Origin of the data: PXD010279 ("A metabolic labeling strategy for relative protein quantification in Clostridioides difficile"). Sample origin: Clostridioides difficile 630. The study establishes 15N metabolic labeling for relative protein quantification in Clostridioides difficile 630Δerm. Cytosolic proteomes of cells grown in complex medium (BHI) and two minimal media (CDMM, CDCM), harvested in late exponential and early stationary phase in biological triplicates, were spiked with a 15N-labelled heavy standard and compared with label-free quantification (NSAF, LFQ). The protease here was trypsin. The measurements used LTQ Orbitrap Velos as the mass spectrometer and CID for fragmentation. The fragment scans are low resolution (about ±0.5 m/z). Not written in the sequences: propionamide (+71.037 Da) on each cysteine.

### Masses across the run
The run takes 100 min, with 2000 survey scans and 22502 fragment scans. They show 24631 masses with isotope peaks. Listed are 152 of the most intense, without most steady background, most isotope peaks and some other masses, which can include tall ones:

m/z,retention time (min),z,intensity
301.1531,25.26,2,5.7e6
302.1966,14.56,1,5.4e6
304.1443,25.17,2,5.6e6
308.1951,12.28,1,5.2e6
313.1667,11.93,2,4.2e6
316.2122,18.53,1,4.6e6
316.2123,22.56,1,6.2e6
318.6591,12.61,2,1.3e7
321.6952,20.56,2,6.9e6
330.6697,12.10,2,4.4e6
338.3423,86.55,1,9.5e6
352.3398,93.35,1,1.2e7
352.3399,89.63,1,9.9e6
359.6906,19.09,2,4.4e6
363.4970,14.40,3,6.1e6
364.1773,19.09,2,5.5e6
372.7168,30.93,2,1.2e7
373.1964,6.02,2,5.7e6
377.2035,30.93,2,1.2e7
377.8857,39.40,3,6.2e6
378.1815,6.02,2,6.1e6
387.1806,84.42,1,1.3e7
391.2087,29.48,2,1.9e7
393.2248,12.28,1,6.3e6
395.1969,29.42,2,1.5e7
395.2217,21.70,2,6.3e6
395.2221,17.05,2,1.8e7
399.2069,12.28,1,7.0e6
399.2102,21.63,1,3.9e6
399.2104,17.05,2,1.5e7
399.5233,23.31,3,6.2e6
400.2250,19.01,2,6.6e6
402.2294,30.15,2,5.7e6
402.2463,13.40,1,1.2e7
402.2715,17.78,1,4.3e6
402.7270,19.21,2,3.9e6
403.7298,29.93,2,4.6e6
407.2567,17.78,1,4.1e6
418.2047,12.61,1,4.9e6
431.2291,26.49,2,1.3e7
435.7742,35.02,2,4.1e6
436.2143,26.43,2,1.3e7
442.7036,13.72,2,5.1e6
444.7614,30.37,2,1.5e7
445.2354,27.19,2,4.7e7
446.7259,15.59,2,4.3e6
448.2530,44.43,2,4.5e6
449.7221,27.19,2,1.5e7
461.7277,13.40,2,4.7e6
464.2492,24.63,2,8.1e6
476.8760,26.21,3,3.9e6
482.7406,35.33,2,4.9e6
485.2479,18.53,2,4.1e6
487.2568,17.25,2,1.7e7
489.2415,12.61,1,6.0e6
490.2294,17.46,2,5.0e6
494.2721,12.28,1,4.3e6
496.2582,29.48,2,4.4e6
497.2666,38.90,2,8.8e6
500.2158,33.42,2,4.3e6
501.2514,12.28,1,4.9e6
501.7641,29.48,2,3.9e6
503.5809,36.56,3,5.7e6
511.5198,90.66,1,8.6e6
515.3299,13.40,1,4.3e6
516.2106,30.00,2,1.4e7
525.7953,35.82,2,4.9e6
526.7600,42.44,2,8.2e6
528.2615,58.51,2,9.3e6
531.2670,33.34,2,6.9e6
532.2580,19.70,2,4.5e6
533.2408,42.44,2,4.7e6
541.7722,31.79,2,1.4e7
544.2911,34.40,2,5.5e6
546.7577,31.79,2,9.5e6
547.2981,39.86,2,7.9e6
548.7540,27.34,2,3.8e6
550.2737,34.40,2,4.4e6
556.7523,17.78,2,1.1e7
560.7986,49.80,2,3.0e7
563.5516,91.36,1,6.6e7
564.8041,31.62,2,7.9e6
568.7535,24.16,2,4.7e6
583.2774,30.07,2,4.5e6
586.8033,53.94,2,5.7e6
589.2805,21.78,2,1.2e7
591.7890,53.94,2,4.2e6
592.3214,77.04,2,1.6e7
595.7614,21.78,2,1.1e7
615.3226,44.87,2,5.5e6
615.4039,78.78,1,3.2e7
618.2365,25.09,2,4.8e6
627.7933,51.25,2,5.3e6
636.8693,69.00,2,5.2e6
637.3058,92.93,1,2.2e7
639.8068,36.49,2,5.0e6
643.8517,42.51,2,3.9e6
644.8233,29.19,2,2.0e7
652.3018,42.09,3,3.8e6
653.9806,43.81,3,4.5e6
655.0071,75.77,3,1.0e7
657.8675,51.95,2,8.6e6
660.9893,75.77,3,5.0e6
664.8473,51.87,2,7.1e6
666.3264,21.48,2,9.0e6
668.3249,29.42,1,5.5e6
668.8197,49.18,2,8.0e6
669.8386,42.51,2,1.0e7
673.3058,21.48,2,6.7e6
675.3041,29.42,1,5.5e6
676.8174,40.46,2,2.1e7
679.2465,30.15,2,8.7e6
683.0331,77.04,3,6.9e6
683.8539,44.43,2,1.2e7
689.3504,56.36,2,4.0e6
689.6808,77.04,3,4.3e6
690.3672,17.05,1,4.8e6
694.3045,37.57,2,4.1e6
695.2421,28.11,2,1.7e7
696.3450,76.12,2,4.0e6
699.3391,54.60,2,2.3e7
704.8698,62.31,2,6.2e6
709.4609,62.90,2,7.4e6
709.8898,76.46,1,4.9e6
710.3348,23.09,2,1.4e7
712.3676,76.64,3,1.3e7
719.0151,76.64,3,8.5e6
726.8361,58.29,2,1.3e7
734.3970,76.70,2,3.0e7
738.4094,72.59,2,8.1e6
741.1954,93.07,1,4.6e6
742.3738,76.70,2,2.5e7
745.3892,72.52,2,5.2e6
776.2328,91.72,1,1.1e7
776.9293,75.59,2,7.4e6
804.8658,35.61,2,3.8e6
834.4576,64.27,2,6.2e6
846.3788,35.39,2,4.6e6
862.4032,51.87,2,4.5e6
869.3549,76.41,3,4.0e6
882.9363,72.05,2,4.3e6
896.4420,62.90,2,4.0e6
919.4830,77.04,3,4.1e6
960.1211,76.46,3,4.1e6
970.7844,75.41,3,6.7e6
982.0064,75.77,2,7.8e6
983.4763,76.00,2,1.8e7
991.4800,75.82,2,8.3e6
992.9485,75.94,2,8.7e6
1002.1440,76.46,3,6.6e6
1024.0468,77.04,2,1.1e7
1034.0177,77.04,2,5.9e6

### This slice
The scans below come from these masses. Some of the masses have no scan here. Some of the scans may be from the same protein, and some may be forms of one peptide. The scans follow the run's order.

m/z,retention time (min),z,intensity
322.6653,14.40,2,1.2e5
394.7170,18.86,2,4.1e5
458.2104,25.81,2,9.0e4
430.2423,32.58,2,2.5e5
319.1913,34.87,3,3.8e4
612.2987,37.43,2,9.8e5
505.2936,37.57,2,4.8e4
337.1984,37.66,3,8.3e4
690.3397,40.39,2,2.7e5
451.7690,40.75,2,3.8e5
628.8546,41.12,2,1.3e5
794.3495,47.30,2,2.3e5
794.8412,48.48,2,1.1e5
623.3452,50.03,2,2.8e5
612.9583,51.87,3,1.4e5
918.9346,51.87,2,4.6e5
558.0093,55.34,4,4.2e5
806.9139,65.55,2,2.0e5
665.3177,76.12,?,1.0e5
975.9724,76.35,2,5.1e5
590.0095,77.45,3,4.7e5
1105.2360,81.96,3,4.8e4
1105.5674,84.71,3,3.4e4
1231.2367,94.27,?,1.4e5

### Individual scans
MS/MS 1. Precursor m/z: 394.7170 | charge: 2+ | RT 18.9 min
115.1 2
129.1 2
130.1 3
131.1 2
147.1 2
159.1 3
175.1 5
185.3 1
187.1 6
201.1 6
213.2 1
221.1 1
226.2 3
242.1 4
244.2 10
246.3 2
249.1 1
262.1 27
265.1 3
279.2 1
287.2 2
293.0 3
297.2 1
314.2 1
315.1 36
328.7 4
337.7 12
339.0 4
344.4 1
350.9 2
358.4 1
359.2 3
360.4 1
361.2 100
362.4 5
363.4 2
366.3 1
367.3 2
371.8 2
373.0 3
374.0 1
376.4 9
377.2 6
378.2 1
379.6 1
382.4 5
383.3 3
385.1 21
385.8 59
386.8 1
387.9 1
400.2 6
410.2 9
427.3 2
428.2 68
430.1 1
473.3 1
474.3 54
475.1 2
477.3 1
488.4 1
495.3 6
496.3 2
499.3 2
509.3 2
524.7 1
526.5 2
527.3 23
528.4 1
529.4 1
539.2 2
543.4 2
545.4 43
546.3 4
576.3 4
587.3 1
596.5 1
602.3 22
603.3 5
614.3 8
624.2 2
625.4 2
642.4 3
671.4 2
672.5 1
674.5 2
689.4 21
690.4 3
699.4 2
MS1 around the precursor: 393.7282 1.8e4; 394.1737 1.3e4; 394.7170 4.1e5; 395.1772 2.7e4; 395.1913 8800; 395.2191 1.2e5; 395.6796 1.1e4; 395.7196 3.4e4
Matches:
  GGEAIVSR - 0.99
Matched peaks: 175.1 is y1 | 226.2 is b3-H2O | 244.2 is b3 or y2-H2O | 262.1 is y2 | 315.1 is b4 | 337.7 is y6²⁺ | 361.2 is y3 | 362.4 is y3 13C | 385.8 is parent-H2O²⁺ | 400.2 is a5 | 410.2 is b5-H2O | 428.2 is b5 | 474.3 is y4 | 527.3 is b6 | 545.4 is y5 | 546.3 is y5 13C | 614.3 is b7

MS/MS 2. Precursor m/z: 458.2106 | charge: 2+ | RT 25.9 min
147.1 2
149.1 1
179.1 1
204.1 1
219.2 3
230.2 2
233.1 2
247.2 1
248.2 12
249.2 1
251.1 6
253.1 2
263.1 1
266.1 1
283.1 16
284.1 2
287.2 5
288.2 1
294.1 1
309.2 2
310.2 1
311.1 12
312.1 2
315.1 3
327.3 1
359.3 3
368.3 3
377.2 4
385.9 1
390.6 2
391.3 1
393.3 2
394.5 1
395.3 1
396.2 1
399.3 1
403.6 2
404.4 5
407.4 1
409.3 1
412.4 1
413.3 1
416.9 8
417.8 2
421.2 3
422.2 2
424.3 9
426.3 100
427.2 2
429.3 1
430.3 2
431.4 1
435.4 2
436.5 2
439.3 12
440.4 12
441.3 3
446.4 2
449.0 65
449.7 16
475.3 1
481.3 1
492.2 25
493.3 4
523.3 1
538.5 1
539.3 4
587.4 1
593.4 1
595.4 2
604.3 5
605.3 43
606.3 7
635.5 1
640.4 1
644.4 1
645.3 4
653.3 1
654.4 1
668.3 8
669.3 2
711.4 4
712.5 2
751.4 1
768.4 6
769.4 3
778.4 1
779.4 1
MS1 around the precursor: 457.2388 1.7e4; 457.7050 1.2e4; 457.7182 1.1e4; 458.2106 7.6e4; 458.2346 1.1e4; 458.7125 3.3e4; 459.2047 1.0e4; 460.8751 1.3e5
Matches:
  M[Oxidation]YLDETK - 0.99
Matched peaks: 248.2 is y2 | 283.1 is a2 | 311.1 is b2 | 359.3 is y3-H2O | 377.2 is y3 | 424.3 is b3 | 449.0 is parent-H2O²⁺ | 492.2 is y4 | 493.3 is y4 13C | 539.3 is b4 | 605.3 is y5 | 606.3 is y5 13C | 668.3 is b5 | 669.3 is b5 13C | 768.4 is y6 | 769.4 is b6

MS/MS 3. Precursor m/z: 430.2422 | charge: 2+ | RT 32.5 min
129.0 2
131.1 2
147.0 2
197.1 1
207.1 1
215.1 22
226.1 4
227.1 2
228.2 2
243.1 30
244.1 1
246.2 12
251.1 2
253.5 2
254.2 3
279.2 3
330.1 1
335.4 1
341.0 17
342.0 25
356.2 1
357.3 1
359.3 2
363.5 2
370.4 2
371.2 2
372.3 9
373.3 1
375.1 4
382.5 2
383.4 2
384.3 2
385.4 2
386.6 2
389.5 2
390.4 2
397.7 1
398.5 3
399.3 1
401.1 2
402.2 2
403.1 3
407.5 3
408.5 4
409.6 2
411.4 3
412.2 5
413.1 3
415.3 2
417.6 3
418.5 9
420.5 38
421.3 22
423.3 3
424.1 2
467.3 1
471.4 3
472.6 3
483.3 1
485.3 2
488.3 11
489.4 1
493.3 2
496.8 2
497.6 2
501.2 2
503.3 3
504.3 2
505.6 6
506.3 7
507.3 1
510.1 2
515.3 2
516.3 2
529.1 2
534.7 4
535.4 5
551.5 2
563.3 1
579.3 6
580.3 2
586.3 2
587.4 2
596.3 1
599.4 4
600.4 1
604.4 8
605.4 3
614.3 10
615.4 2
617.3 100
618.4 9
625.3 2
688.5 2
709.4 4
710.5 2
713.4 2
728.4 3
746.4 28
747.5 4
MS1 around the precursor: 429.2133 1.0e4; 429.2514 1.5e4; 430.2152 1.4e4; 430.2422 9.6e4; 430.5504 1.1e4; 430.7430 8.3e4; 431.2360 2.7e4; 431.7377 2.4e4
Matches:
  IEELEVK - 0.99
Matched peaks: 147.0 is y1 | 215.1 is a2 | 243.1 is b2 | 246.2 is y2 | 372.3 is b3 | 373.3 is b3 13C | 485.3 is b4 | 488.3 is y4 | 489.4 is y4 13C | 586.3 is a5 | 599.4 is y5-H2O | 600.4 is y5-H2O 13C | 614.3 is b5 | 615.4 is b5 13C | 617.3 is y5 | 618.4 is y5 13C | 713.4 is b6 | 728.4 is y6-H2O | 746.4 is y6 | 747.5 is y6 13C

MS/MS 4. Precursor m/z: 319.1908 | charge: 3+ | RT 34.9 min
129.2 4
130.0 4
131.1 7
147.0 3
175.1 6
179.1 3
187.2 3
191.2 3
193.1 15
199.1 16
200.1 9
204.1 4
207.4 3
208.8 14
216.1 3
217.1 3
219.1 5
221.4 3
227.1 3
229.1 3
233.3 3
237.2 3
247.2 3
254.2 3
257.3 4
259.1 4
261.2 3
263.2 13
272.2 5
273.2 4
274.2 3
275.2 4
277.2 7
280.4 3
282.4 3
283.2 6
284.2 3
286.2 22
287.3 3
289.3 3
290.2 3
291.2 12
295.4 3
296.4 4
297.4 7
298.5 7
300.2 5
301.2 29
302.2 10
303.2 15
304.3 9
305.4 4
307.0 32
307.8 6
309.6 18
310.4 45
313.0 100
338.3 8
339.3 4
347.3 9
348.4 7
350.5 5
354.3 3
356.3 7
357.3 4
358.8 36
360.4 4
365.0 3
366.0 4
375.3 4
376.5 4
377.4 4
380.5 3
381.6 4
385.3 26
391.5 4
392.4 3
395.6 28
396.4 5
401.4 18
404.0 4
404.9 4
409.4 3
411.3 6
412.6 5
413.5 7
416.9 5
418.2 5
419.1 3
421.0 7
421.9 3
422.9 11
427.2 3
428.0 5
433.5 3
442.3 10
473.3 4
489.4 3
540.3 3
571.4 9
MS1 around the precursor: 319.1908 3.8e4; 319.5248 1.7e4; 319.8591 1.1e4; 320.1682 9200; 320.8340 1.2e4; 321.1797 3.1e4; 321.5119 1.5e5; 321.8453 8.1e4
Matches:
  KALEEPLR - 0.80
  something unlisted - 0.20
Matched peaks: 175.1 is y1 | 193.1 is y3²⁺ | 286.2 is b5²⁺ | 385.3 is y3 | 442.3 is b4 | 571.4 is b5

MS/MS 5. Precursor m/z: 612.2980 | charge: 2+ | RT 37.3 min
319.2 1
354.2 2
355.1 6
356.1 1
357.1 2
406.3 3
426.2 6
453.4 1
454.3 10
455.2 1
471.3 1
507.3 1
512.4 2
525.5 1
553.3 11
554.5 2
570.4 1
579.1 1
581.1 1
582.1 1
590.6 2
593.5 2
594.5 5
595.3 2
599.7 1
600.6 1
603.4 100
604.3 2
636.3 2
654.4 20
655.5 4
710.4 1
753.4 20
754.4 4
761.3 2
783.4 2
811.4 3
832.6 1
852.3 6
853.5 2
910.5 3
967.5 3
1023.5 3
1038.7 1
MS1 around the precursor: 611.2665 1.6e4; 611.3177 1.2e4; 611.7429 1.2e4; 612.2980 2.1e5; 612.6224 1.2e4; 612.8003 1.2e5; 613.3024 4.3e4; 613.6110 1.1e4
Matches:
  QGADVVTFSGDK - 0.99
Matched peaks: 355.1 is b4-NH3 | 356.1 is b4-NH3 13C | 406.3 is y4 | 454.3 is b5-NH3 | 455.2 is b5-NH3 13C | 553.3 is y5 | 554.5 is y5 13C | 570.4 is b6 | 603.4 is parent-H2O²⁺ | 636.3 is y6-H2O | 654.4 is y6 | 655.5 is y6 13C | 753.4 is y7 | 754.4 is y7 13C | 967.5 is y9

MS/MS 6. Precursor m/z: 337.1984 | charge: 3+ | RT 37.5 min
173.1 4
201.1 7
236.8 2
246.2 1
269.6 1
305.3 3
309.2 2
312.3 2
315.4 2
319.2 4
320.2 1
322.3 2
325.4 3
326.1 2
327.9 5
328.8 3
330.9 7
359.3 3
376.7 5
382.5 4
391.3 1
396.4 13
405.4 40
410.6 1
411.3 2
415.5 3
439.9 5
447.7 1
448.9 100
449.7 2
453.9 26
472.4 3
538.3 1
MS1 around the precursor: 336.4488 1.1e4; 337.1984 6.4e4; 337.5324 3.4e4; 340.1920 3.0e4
Matches:
  LSEAHIIAR - 0.99
Matched peaks: 173.1 is a2 | 236.8 is y4²⁺ | 305.3 is y5²⁺ | 359.3 is y3 | 396.4 is y7-H2O²⁺ | 405.4 is y7²⁺ | 448.9 is y8²⁺ | 472.4 is y4

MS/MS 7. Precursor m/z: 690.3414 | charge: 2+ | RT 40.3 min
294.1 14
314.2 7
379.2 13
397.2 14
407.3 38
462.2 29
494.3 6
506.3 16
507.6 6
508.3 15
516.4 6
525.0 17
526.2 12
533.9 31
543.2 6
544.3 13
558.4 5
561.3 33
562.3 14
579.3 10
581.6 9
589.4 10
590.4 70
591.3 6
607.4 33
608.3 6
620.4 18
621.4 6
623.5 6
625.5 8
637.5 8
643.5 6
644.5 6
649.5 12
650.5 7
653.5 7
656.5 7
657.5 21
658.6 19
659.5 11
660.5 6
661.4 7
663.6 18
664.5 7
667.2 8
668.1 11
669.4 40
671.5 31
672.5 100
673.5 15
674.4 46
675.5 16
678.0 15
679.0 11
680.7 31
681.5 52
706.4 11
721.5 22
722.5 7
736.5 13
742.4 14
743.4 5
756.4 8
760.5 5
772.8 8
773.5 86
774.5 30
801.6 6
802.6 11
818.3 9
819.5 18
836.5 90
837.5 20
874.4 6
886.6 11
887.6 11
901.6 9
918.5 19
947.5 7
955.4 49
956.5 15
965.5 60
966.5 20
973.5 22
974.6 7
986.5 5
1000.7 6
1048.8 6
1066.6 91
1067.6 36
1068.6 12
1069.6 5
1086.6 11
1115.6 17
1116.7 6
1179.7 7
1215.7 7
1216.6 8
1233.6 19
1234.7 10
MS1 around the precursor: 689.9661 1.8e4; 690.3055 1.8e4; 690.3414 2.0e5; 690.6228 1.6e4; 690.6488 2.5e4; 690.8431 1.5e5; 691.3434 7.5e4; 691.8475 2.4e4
Matches:
  EAITEDTNVLM[Oxidation]K - 0.99
Matched peaks: 294.1 is y2 | 314.2 is b3 | 397.2 is b4-H2O | 407.3 is y3 | 506.3 is y4 | 516.4 is a5 | 533.9 is y9²⁺ | 544.3 is b5 | 590.4 is y10²⁺ | 620.4 is y5 | 621.4 is y5 13C | 681.5 is parent-H2O²⁺ | 721.5 is y6 | 722.5 is y6 13C | 742.4 is b7-H2O | 743.4 is b7-H2O 13C | 760.5 is b7 | 819.5 is y7-NH3 | 836.5 is y7 | 837.5 is y7 13C | 874.4 is b8 | 947.5 is y8-H2O | 955.4 is b9-H2O | 956.5 is b9-H2O 13C | 965.5 is y8 | 966.5 is y8 13C | 973.5 is b9 | 974.6 is b9 13C | 1066.6 is y9 | 1067.6 is y9 13C | 1086.6 is b10 | 1179.7 is y10 | 1215.7 is b11-H2O | 1216.6 is b11-NH3 | 1233.6 is b11 | 1234.7 is b11 13C

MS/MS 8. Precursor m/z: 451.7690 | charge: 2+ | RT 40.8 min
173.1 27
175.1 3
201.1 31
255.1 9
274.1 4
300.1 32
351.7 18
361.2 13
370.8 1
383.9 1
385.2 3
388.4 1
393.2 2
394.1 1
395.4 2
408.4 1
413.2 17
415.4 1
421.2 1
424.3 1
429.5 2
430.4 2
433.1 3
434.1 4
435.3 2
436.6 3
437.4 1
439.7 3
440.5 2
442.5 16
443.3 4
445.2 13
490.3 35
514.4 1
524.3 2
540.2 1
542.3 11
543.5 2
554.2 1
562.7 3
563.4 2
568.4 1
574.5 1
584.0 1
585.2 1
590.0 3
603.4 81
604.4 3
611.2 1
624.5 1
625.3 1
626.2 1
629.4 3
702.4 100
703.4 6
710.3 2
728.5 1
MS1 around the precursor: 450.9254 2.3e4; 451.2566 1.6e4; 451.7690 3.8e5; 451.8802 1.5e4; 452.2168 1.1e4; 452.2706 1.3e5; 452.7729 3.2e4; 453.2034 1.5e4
Matches:
  SLVLESVR - 0.99
Matched peaks: 173.1 is a2 | 175.1 is y1 | 201.1 is b2 | 274.1 is y2 | 300.1 is b3 | 351.7 is y6²⁺ | 361.2 is y3 | 413.2 is b4 | 442.5 is parent-H2O²⁺ | 490.3 is y4 | 524.3 is b5-H2O | 542.3 is b5 | 543.5 is b5 13C | 603.4 is y5 | 604.4 is y5 13C | 629.4 is b6 | 702.4 is y6 | 703.4 is y6 13C

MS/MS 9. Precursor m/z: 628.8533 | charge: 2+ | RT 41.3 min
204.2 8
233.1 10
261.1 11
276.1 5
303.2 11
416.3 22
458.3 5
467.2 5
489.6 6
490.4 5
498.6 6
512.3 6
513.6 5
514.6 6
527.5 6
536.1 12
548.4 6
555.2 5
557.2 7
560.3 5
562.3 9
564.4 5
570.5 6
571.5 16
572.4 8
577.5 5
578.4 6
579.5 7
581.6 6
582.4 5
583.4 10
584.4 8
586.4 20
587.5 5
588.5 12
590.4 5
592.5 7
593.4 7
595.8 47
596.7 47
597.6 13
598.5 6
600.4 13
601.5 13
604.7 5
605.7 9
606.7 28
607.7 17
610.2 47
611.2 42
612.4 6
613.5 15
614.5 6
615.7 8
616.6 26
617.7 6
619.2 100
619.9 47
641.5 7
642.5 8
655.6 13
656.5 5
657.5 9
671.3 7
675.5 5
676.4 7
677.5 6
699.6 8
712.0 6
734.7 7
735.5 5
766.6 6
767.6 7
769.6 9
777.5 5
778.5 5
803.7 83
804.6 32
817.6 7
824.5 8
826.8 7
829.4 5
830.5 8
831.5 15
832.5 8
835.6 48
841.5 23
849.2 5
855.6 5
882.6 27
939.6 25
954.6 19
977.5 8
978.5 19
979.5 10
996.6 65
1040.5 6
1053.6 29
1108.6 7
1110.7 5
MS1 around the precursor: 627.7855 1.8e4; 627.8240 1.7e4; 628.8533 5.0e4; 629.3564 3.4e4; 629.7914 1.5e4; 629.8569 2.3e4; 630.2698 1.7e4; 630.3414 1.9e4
Matches:
  M[Oxidation]LGGPQAGIIVGK - 0.99
Matched peaks: 204.2 is y2 | 233.1 is a2 | 261.1 is b2 | 303.2 is y3 | 416.3 is y4 | 512.3 is y5-NH3 | 586.4 is y6 | 587.5 is y6 13C | 600.4 is b6 | 657.5 is y7 | 671.3 is b7 | 841.5 is b9 | 882.6 is y9 | 939.6 is y10 | 954.6 is b10 | 996.6 is y11 | 1053.6 is b11 | 1110.7 is b12

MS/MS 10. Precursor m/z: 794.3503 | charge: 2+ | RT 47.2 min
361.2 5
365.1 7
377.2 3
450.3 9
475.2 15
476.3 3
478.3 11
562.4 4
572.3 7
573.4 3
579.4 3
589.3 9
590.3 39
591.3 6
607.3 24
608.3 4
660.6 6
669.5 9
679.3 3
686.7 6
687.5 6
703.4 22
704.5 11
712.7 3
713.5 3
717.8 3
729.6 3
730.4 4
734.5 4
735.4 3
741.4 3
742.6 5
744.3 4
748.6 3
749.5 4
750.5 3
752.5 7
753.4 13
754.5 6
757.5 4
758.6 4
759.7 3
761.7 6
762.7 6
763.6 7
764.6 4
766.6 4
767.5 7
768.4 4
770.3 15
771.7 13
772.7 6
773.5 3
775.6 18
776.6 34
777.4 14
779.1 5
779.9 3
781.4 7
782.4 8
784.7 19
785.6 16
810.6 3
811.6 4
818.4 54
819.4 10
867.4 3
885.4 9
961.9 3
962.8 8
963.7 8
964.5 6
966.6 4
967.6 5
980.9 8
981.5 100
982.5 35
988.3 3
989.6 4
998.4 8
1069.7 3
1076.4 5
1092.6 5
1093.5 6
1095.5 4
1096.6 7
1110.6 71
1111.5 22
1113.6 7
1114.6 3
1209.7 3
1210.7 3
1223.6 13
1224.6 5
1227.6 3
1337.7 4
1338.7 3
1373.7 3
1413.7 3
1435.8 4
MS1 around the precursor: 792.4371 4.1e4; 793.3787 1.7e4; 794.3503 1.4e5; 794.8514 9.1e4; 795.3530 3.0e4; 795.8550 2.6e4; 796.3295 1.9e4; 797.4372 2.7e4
Matches:
  YSNLEYDLDNGER - 0.99
Matched peaks: 361.2 is y3 | 365.1 is b3 | 450.3 is a4 | 475.2 is y4 | 476.3 is y4 13C | 478.3 is b4 | 572.3 is y5-H2O | 573.4 is y5-H2O 13C | 579.4 is a5 | 589.3 is b5-H2O | 590.3 is y5 | 591.3 is y5 13C | 607.3 is b5 | 608.3 is b5 13C | 669.5 is y11²⁺ | 703.4 is y6 | 704.5 is y6 13C | 753.4 is b6-NH3 | 754.5 is b6-NH3 13C | 770.3 is b6 | 818.4 is y7 | 819.4 is y7 13C | 867.4 is b7-H2O | 885.4 is b7 | 981.5 is y8 | 982.5 is y8 13C | 998.4 is b8 | 1093.5 is y9-NH3 | 1095.5 is b9-H2O | 1096.6 is b9-NH3 | 1110.6 is y9 | 1111.5 is y9 13C | 1113.6 is b9 | 1114.6 is b9 13C | 1223.6 is y10 | 1224.6 is y10 13C | 1227.6 is b10 | 1337.7 is y11 | 1338.7 is y11 13C | 1413.7 is b12

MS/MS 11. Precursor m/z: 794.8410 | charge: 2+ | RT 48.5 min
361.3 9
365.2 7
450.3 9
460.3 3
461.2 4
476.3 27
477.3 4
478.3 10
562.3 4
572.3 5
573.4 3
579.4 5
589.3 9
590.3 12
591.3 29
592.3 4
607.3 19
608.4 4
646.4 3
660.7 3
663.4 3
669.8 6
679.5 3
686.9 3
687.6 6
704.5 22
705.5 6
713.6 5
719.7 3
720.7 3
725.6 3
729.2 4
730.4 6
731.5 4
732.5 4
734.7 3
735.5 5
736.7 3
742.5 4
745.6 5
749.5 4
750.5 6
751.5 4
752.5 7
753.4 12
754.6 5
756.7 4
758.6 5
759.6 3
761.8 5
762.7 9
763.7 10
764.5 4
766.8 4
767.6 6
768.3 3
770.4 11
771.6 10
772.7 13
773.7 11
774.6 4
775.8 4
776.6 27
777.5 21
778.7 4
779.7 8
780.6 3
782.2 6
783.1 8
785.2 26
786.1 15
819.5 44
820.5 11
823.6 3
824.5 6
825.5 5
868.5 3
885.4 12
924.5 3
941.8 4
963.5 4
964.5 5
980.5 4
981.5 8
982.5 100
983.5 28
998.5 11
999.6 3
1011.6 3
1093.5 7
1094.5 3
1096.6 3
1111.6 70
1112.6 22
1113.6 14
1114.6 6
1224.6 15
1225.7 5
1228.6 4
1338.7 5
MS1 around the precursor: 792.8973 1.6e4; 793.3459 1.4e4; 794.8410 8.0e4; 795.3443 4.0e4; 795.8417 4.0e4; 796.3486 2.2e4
Relative to scan 10, the neutral mass is about 0.98 Da heavier. Recurring here: that scan's b3, b4, b5, b6, b7, b8, b9 and y3.
Matches:
  YSNLEYDLDN[Deamidated]GER - 0.99
Matched peaks: 361.3 is y3 | 365.2 is b3 | 450.3 is a4 | 460.3 is b4-H2O | 461.2 is b4-NH3 | 476.3 is y4 | 477.3 is y4 13C | 478.3 is b4 | 579.4 is a5 | 589.3 is b5-H2O | 590.3 is b5-NH3 | 591.3 is y5 | 592.3 is y5 13C | 607.3 is b5 | 608.4 is b5 13C | 704.5 is y6 | 705.5 is y6 13C | 752.5 is b6-H2O | 753.4 is b6-NH3 | 754.6 is b6-NH3 13C | 770.4 is b6 | 819.5 is y7 | 820.5 is y7 13C | 868.5 is b7-NH3 | 885.4 is b7 | 964.5 is y8-H2O | 980.5 is b8-H2O | 981.5 is b8-NH3 | 982.5 is y8 | 983.5 is y8 13C | 998.5 is b8 | 999.6 is b8 13C | 1093.5 is y9-H2O | 1096.6 is b9-NH3 | 1111.6 is y9 | 1112.6 is y9 13C | 1113.6 is b9 | 1114.6 is b9 13C | 1224.6 is y10 | 1225.7 is y10 13C | 1228.6 is b10 | 1338.7 is y11

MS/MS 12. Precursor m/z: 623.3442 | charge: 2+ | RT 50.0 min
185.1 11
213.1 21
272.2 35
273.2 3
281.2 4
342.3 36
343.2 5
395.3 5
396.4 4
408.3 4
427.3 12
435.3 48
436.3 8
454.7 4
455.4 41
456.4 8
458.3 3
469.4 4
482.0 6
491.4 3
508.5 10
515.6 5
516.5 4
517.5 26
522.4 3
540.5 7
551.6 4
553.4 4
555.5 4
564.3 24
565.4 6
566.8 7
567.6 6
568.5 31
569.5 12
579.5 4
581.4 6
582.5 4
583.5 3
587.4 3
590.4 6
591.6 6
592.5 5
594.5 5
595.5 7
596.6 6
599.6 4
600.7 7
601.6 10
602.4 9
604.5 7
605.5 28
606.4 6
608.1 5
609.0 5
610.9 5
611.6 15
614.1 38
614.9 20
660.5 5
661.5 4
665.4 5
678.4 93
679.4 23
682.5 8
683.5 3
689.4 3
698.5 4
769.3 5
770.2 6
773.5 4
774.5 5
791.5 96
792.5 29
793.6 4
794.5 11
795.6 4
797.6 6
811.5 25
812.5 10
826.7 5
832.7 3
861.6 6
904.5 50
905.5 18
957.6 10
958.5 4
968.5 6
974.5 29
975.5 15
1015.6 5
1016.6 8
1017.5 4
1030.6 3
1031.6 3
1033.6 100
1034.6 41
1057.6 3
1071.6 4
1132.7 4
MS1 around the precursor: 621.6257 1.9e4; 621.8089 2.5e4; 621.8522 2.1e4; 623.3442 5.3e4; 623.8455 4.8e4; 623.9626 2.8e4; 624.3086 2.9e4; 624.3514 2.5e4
Matches:
  IVEIINEYPR - 0.99
Matched peaks: 185.1 is a2 | 213.1 is b2 | 272.2 is y2 | 342.3 is b3 | 427.3 is a4 | 435.3 is y3 | 436.3 is y3 13C | 455.4 is b4 | 456.4 is b4 13C | 508.5 is y8-H2O²⁺ | 517.5 is y8²⁺ | 540.5 is a5 | 564.3 is y4 | 565.4 is y4 13C | 568.5 is b5 | 569.5 is b5 13C | 614.1 is parent-H2O²⁺ | 660.5 is y5-H2O | 665.4 is b6-NH3 | 678.4 is y5 | 679.4 is y5 13C | 682.5 is b6 | 683.5 is b6 13C | 773.5 is y6-H2O | 774.5 is y6-NH3 | 791.5 is y6 | 792.5 is y6 13C | 794.5 is b7-NH3 | 795.6 is b7-NH3 13C | 811.5 is b7 | 812.5 is b7 13C | 904.5 is y7 | 905.5 is y7 13C | 957.6 is b8-NH3 | 958.5 is b8-NH3 13C | 974.5 is b8 | 975.5 is b8 13C | 1015.6 is y8-H2O | 1016.6 is y8-NH3 | 1017.5 is y8-NH3 13C | 1033.6 is y8 | 1034.6 is y8 13C | 1071.6 is b9 | 1132.7 is y9

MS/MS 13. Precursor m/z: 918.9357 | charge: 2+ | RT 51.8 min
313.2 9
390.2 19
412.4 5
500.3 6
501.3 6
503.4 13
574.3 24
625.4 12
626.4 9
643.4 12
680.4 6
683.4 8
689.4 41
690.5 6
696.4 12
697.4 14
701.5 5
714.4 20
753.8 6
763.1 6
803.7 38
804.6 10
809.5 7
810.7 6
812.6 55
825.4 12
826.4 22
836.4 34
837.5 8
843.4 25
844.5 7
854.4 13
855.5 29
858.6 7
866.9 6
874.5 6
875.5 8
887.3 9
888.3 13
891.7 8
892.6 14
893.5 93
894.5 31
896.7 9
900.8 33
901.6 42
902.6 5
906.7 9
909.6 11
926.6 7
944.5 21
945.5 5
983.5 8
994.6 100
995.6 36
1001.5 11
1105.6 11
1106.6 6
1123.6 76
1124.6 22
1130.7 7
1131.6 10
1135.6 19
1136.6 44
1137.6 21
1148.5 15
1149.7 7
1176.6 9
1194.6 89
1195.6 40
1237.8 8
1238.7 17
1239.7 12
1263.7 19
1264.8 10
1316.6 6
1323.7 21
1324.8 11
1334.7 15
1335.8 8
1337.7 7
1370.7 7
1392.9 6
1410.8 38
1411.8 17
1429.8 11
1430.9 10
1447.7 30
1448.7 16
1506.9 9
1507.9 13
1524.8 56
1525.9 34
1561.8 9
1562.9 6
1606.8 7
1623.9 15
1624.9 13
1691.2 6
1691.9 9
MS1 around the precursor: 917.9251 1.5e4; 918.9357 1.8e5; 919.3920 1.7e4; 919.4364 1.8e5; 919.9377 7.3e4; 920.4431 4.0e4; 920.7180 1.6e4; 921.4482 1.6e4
Matches:
  NVVNSEAETGFDALNEK - 0.99
Matched peaks: 313.2 is b3 | 390.2 is y3 | 503.4 is y4 | 574.3 is y5 | 625.4 is b6-H2O | 643.4 is b6 | 689.4 is y6 | 690.5 is y6 13C | 696.4 is b7-H2O | 697.4 is b7-NH3 | 714.4 is b7 | 763.1 is y14²⁺ | 812.6 is y15²⁺ | 825.4 is b8-H2O | 826.4 is b8-NH3 | 836.4 is y7 | 837.5 is y7 13C | 843.4 is b8 | 844.5 is b8 13C | 875.5 is y8-H2O | 893.5 is y8 | 894.5 is y8 13C | 926.6 is b9-H2O | 944.5 is b9 | 945.5 is b9 13C | 983.5 is b10-H2O | 994.6 is y9 | 995.6 is y9 13C | 1001.5 is b10 | 1105.6 is y10-H2O | 1123.6 is y10 | 1124.6 is y10 13C | 1130.7 is b11-H2O | 1131.6 is b11-NH3 | 1148.5 is b11 | 1149.7 is b11 13C | 1176.6 is y11-H2O | 1194.6 is y11 | 1195.6 is y11 13C | 1263.7 is b12 | 1264.8 is b12 13C | 1316.6 is b13-H2O | 1323.7 is y12 | 1324.8 is y12 13C | 1334.7 is b13 | 1335.8 is b13 13C | 1410.8 is y13 | 1411.8 is y13 13C | 1429.8 is b14-H2O | 1430.9 is b14-H2O 13C | 1447.7 is b14 | 1448.7 is b14 13C | 1524.8 is y14 | 1525.9 is y14 13C | 1561.8 is b15 | 1562.9 is b15 13C | 1606.8 is y15-NH3 | 1623.9 is y15 | 1624.9 is y15 13C

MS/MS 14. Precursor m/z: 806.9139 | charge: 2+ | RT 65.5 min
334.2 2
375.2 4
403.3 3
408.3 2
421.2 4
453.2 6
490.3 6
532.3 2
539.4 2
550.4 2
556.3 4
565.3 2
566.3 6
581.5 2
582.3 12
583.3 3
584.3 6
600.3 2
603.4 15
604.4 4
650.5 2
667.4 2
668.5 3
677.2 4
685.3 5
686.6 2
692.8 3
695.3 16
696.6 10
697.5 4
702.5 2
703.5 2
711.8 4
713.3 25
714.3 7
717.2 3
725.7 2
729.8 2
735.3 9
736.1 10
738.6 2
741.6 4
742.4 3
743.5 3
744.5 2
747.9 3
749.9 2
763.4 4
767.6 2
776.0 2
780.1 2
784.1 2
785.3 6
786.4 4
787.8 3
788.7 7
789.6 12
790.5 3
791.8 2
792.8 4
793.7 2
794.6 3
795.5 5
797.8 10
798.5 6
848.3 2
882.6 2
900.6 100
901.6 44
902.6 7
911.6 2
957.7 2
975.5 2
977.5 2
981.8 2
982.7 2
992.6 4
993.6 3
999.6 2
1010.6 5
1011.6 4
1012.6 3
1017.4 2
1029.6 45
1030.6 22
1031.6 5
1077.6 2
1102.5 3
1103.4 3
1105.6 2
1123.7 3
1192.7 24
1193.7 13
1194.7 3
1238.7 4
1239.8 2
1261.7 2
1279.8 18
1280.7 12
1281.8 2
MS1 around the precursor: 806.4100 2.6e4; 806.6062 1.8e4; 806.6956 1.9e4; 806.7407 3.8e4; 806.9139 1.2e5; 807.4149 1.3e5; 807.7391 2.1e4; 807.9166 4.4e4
Matches:
  YGLSYEPTVLDSIR - 0.99
Matched peaks: 334.2 is b3 | 375.2 is y3 | 403.3 is b4-H2O | 421.2 is b4 | 490.3 is y4 | 556.3 is a5 | 566.3 is b5-H2O | 584.3 is b5 | 603.4 is y5 | 604.4 is y5 13C | 695.3 is b6-H2O | 702.5 is y6 | 713.3 is b6 | 714.3 is b6 13C | 797.8 is parent-H2O²⁺ | 882.6 is y8-H2O | 900.6 is y8 | 901.6 is y8 13C | 992.6 is b9-H2O | 993.6 is b9-H2O 13C | 1010.6 is b9 | 1029.6 is y9 | 1030.6 is y9 13C | 1105.6 is b10-H2O | 1123.7 is b10 | 1192.7 is y10 | 1193.7 is y10 13C | 1238.7 is b11 | 1239.8 is b11 13C | 1261.7 is y11-H2O | 1279.8 is y11 | 1280.7 is y11 13C

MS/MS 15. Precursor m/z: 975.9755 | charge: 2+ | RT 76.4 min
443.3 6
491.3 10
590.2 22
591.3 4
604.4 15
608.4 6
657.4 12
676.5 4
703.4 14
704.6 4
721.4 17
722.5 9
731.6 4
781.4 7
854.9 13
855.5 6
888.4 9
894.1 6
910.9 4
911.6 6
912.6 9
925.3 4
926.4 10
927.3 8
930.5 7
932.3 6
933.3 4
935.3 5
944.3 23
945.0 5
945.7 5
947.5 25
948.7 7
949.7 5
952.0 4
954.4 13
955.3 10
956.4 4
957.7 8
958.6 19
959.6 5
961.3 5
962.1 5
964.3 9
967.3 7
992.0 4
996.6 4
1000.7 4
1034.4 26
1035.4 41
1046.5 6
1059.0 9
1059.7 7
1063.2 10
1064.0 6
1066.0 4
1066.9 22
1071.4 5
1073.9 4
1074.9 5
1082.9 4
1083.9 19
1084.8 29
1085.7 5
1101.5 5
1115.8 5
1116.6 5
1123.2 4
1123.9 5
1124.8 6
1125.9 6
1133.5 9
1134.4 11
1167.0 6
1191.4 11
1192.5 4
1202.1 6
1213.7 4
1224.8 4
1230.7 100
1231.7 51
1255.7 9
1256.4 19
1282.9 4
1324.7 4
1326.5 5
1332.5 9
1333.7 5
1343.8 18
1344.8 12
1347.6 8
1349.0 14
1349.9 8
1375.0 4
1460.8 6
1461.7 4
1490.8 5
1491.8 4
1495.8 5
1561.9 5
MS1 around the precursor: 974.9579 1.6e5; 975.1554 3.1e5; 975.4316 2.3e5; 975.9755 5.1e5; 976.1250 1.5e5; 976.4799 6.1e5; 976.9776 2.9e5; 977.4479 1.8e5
Matches:
  ELFAM[Oxidation]LPSVDEVLSDNR - 0.99
Matched peaks: 443.3 is b4-H2O | 491.3 is y4 | 590.2 is b5-H2O | 604.4 is y5 | 608.4 is b5 | 703.4 is y6 or b6-H2O | 721.4 is b6 | 722.5 is b6 13C | 781.4 is y14²⁺ | 854.9 is y15²⁺ | 930.5 is y8-NH3 | 947.5 is y8 | 1046.5 is y9 | 1101.5 is b10-H2O | 1133.5 is y10 | 1230.7 is y11 | 1231.7 is y11 13C | 1343.8 is y12 | 1344.8 is y12 13C | 1347.6 is b12 | 1460.8 is b13 | 1461.7 is b13 13C | 1490.8 is y13 | 1491.8 is y13 13C | 1561.9 is y14

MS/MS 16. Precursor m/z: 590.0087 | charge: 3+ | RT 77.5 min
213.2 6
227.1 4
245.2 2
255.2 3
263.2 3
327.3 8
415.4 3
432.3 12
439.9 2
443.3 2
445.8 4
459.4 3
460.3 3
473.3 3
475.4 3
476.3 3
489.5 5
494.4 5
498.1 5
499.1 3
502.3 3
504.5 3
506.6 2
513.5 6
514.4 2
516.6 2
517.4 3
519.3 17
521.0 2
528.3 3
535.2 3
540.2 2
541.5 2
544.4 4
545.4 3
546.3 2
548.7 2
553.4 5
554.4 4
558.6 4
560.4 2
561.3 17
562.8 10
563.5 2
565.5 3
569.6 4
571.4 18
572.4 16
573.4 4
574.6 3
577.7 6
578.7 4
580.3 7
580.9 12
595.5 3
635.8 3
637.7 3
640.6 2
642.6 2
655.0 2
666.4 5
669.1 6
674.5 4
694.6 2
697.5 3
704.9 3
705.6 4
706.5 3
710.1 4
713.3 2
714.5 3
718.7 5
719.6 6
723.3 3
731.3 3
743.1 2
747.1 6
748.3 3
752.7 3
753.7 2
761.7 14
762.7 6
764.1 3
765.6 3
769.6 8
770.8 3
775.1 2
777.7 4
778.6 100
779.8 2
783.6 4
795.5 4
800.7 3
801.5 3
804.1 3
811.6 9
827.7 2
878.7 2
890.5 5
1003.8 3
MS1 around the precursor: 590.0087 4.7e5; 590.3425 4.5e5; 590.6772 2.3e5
Matches:
  VIPAIGTLIESLEGEVK - 0.99
Matched peaks: 213.2 is b2 | 432.3 is y4 | 494.4 is b5 | 561.3 is y5 | 674.5 is y6 | 765.6 is b8 | 778.6 is y15²⁺ | 811.6 is b16²⁺ | 878.7 is b9 | 890.5 is y8

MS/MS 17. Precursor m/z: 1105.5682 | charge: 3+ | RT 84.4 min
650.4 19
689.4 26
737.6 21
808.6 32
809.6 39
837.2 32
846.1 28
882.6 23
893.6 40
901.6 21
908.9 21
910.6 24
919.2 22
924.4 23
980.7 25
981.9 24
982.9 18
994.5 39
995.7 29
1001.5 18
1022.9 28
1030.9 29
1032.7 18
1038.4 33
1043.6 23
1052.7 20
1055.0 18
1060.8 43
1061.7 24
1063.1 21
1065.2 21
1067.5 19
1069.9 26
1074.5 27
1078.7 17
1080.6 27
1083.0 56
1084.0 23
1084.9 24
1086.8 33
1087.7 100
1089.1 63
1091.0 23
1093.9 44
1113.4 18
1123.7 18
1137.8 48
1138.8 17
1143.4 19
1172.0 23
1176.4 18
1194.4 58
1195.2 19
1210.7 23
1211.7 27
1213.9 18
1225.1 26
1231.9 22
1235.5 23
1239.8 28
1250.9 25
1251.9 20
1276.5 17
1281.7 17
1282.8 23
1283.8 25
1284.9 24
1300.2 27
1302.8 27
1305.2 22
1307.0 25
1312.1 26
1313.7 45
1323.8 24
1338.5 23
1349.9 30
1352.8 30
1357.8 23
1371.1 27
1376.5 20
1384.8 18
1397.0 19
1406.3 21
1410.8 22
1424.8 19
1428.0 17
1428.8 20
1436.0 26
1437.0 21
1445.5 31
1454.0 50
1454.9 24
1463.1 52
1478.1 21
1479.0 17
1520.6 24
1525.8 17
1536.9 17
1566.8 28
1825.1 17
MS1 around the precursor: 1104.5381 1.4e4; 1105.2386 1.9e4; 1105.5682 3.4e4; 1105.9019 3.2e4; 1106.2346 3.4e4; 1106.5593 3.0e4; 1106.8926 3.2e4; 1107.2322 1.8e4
Matches:
  QIAINAGLEGAVIVQNVVNSEAETGFDALNEK with an M+1 precursor - 0.80
  QIAINAGLEGAVIVQNVVN[Deamidated]SEAETGFDALNEK - 0.10
The extra dalton could be deamidation or an isotope peak.
Matched peaks, assuming the first: 650.4 is b7-H2O | 689.4 is y6 | 837.2 is b17-H2O²⁺ | 846.1 is b17²⁺ | 893.6 is y8 | 910.6 is b9 | 919.2 is y17²⁺ | 994.5 is y9 | 1032.7 is y19²⁺ | 1038.4 is b11 | 1060.8 is b21²⁺ | 1089.1 is y20²⁺ | 1123.7 is y10 | 1137.8 is b12 | 1194.4 is y11 | 1239.8 is b25²⁺ | 1250.9 is b13 | 1251.9 is b13 13C | 1323.8 is y12 or y25²⁺ | 1349.9 is b14 | 1371.1 is b27²⁺ | 1406.3 is b28²⁺ | 1410.8 is y13 | 1454.0 is b29-H2O²⁺ | 1463.1 is b29²⁺ | 1478.1 is b15 | 1479.0 is b15 13C | 1536.9 is y30²⁺

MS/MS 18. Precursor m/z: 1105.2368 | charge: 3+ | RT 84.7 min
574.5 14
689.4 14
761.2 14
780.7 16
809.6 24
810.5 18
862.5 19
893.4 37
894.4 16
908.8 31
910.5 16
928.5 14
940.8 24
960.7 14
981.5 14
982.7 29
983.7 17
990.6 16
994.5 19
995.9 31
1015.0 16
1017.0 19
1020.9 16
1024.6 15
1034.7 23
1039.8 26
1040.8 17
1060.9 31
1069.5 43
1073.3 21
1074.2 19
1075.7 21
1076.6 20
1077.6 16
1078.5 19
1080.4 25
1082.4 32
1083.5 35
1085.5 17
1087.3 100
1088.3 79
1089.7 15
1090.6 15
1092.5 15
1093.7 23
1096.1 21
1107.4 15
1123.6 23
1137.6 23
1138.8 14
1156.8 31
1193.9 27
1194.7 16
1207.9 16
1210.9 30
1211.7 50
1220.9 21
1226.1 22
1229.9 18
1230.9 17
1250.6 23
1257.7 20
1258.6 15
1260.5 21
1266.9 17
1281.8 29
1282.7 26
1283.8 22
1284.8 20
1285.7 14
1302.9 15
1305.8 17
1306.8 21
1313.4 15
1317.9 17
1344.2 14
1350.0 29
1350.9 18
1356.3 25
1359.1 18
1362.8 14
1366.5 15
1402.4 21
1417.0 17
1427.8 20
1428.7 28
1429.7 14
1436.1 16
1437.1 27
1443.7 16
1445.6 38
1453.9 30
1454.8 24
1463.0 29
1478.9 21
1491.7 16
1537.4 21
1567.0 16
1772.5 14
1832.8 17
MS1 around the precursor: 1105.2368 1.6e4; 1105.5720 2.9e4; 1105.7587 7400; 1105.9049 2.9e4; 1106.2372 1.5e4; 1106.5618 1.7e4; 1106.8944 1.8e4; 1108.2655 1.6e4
Compared with scan 13, this peptide measures about 1476.83 Da heavier. Recurring here: that scan's y5, y6, y8, y9 and y10.
Matches:
  QIAINAGLEGAVIVQNVVNSEAETGFDALNEK - 0.90
Matched peaks: 574.5 is y5 | 689.4 is y6 | 893.4 is y8 | 894.4 is y8 13C | 910.5 is b9 | 994.5 is y9 | 995.9 is b20²⁺ | 1060.9 is b21²⁺ | 1087.3 is b22-H2O²⁺ | 1096.1 is b22²⁺ | 1123.6 is y10 | 1137.6 is b12 | 1138.8 is y21²⁺ | 1210.9 is b24²⁺ | 1250.6 is b13 | 1313.4 is b26²⁺ | 1350.0 is b14 | 1350.9 is b14 13C | 1463.0 is b29²⁺

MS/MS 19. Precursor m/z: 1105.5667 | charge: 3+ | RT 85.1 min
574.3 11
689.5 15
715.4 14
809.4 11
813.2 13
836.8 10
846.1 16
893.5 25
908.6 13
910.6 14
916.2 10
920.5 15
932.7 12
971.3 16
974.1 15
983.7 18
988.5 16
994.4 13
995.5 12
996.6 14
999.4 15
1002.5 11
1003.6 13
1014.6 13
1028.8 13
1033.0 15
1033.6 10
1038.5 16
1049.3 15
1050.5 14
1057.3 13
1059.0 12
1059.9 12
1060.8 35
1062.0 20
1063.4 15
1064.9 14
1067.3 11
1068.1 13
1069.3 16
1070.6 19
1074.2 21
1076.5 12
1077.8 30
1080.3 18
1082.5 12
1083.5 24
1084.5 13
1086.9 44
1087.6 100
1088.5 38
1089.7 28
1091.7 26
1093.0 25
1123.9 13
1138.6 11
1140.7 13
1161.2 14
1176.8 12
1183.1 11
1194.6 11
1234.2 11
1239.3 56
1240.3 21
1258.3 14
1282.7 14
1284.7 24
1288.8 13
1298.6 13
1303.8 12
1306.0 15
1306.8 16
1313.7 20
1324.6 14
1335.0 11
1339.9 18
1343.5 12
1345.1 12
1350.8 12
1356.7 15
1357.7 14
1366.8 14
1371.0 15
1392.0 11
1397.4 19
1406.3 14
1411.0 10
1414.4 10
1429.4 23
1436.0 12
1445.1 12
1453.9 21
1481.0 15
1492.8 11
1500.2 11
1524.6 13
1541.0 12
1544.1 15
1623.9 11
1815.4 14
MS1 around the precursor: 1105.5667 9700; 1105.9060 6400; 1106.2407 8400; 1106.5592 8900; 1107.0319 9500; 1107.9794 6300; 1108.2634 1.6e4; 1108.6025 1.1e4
Matches:
  QIAIN[Deamidated]AGLEGAVIVQNVVNSEAETGFDALNEK - 0.30
  QIAINAGLEGAVIVQN[Deamidated]VVNSEAETGFDALNEK - 0.25
  QIAINAGLEGAVIVQ[Deamidated]NVVNSEAETGFDALNEK - 0.05
  QIAINAGLEGAVIVQNVVNSEAETGFDALNEK with an M+1 precursor - 0.05
  something unlisted - 0.35
Matched peaks, assuming the first: 574.3 is y5 | 689.5 is y6 | 893.5 is y8 | 994.4 is y9 | 996.6 is b20²⁺ | 1060.8 is b21²⁺ | 1087.6 is b22-H2O²⁺ | 1138.6 is b12 or y21²⁺ | 1161.2 is b23²⁺ | 1194.6 is y11 | 1313.7 is b26²⁺ | 1350.8 is b14 | 1524.6 is y14 | 1623.9 is y15

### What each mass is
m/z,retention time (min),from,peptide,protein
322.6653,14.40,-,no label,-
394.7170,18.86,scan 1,GGEAIVSR,selA
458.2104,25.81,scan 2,M[Oxidation]YLDETK,selA
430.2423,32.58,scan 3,IEELEVK,selA
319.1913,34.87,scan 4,KALEEPLR (uncertain),"groEL, if the peptide is right"
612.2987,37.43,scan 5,QGADVVTFSGDK,selA
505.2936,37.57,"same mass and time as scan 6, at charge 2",LSEAHIIAR,selA
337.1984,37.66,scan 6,LSEAHIIAR,selA
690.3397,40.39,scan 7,EAITEDTNVLM[Oxidation]K,selA
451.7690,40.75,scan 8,SLVLESVR,selA
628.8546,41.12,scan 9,M[Oxidation]LGGPQAGIIVGK,selA
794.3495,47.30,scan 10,YSNLEYDLDNGER,selA
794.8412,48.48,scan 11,YSNLEYDLDN[Deamidated]GER,selA
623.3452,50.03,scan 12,IVEIINEYPR,selA
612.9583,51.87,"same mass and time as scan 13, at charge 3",NVVNSEAETGFDALNEK,groEL
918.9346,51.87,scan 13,NVVNSEAETGFDALNEK,groEL
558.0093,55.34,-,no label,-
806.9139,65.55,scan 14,YGLSYEPTVLDSIR,selA
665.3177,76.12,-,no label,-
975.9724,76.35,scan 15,ELFAM[Oxidation]LPSVDEVLSDNR,selA
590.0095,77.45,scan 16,VIPAIGTLIESLEGEVK,groEL
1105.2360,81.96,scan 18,QIAINAGLEGAVIVQNVVNSEAETGFDALNEK,groEL
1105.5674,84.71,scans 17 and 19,QIAINAGLEGAVIVQNVVNSEAETGFDALNEK with an M+1 precursor (uncertain),groEL
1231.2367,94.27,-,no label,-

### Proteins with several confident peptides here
- Scans 1, 2, 3, 5, 6, 7, 8, 9, 10, 11, 12, 14 and 15: 12 peptides of L-seryl-tRNA(Sec) selenium transferase (selA, Q182I2). These scans cover residues 5-39, 118-130, 170-177, 216-227, 273-311, 343-349, 364-370 and 429-437 of its 467 residues.
- Scans 13, 16, 17 and 18: 3 peptides of Chaperonin GroEL (groEL, Q18CT5). These scans cover residues 420-436 and 452-483 of its 542 residues. Scans 4 and 19 may belong here too.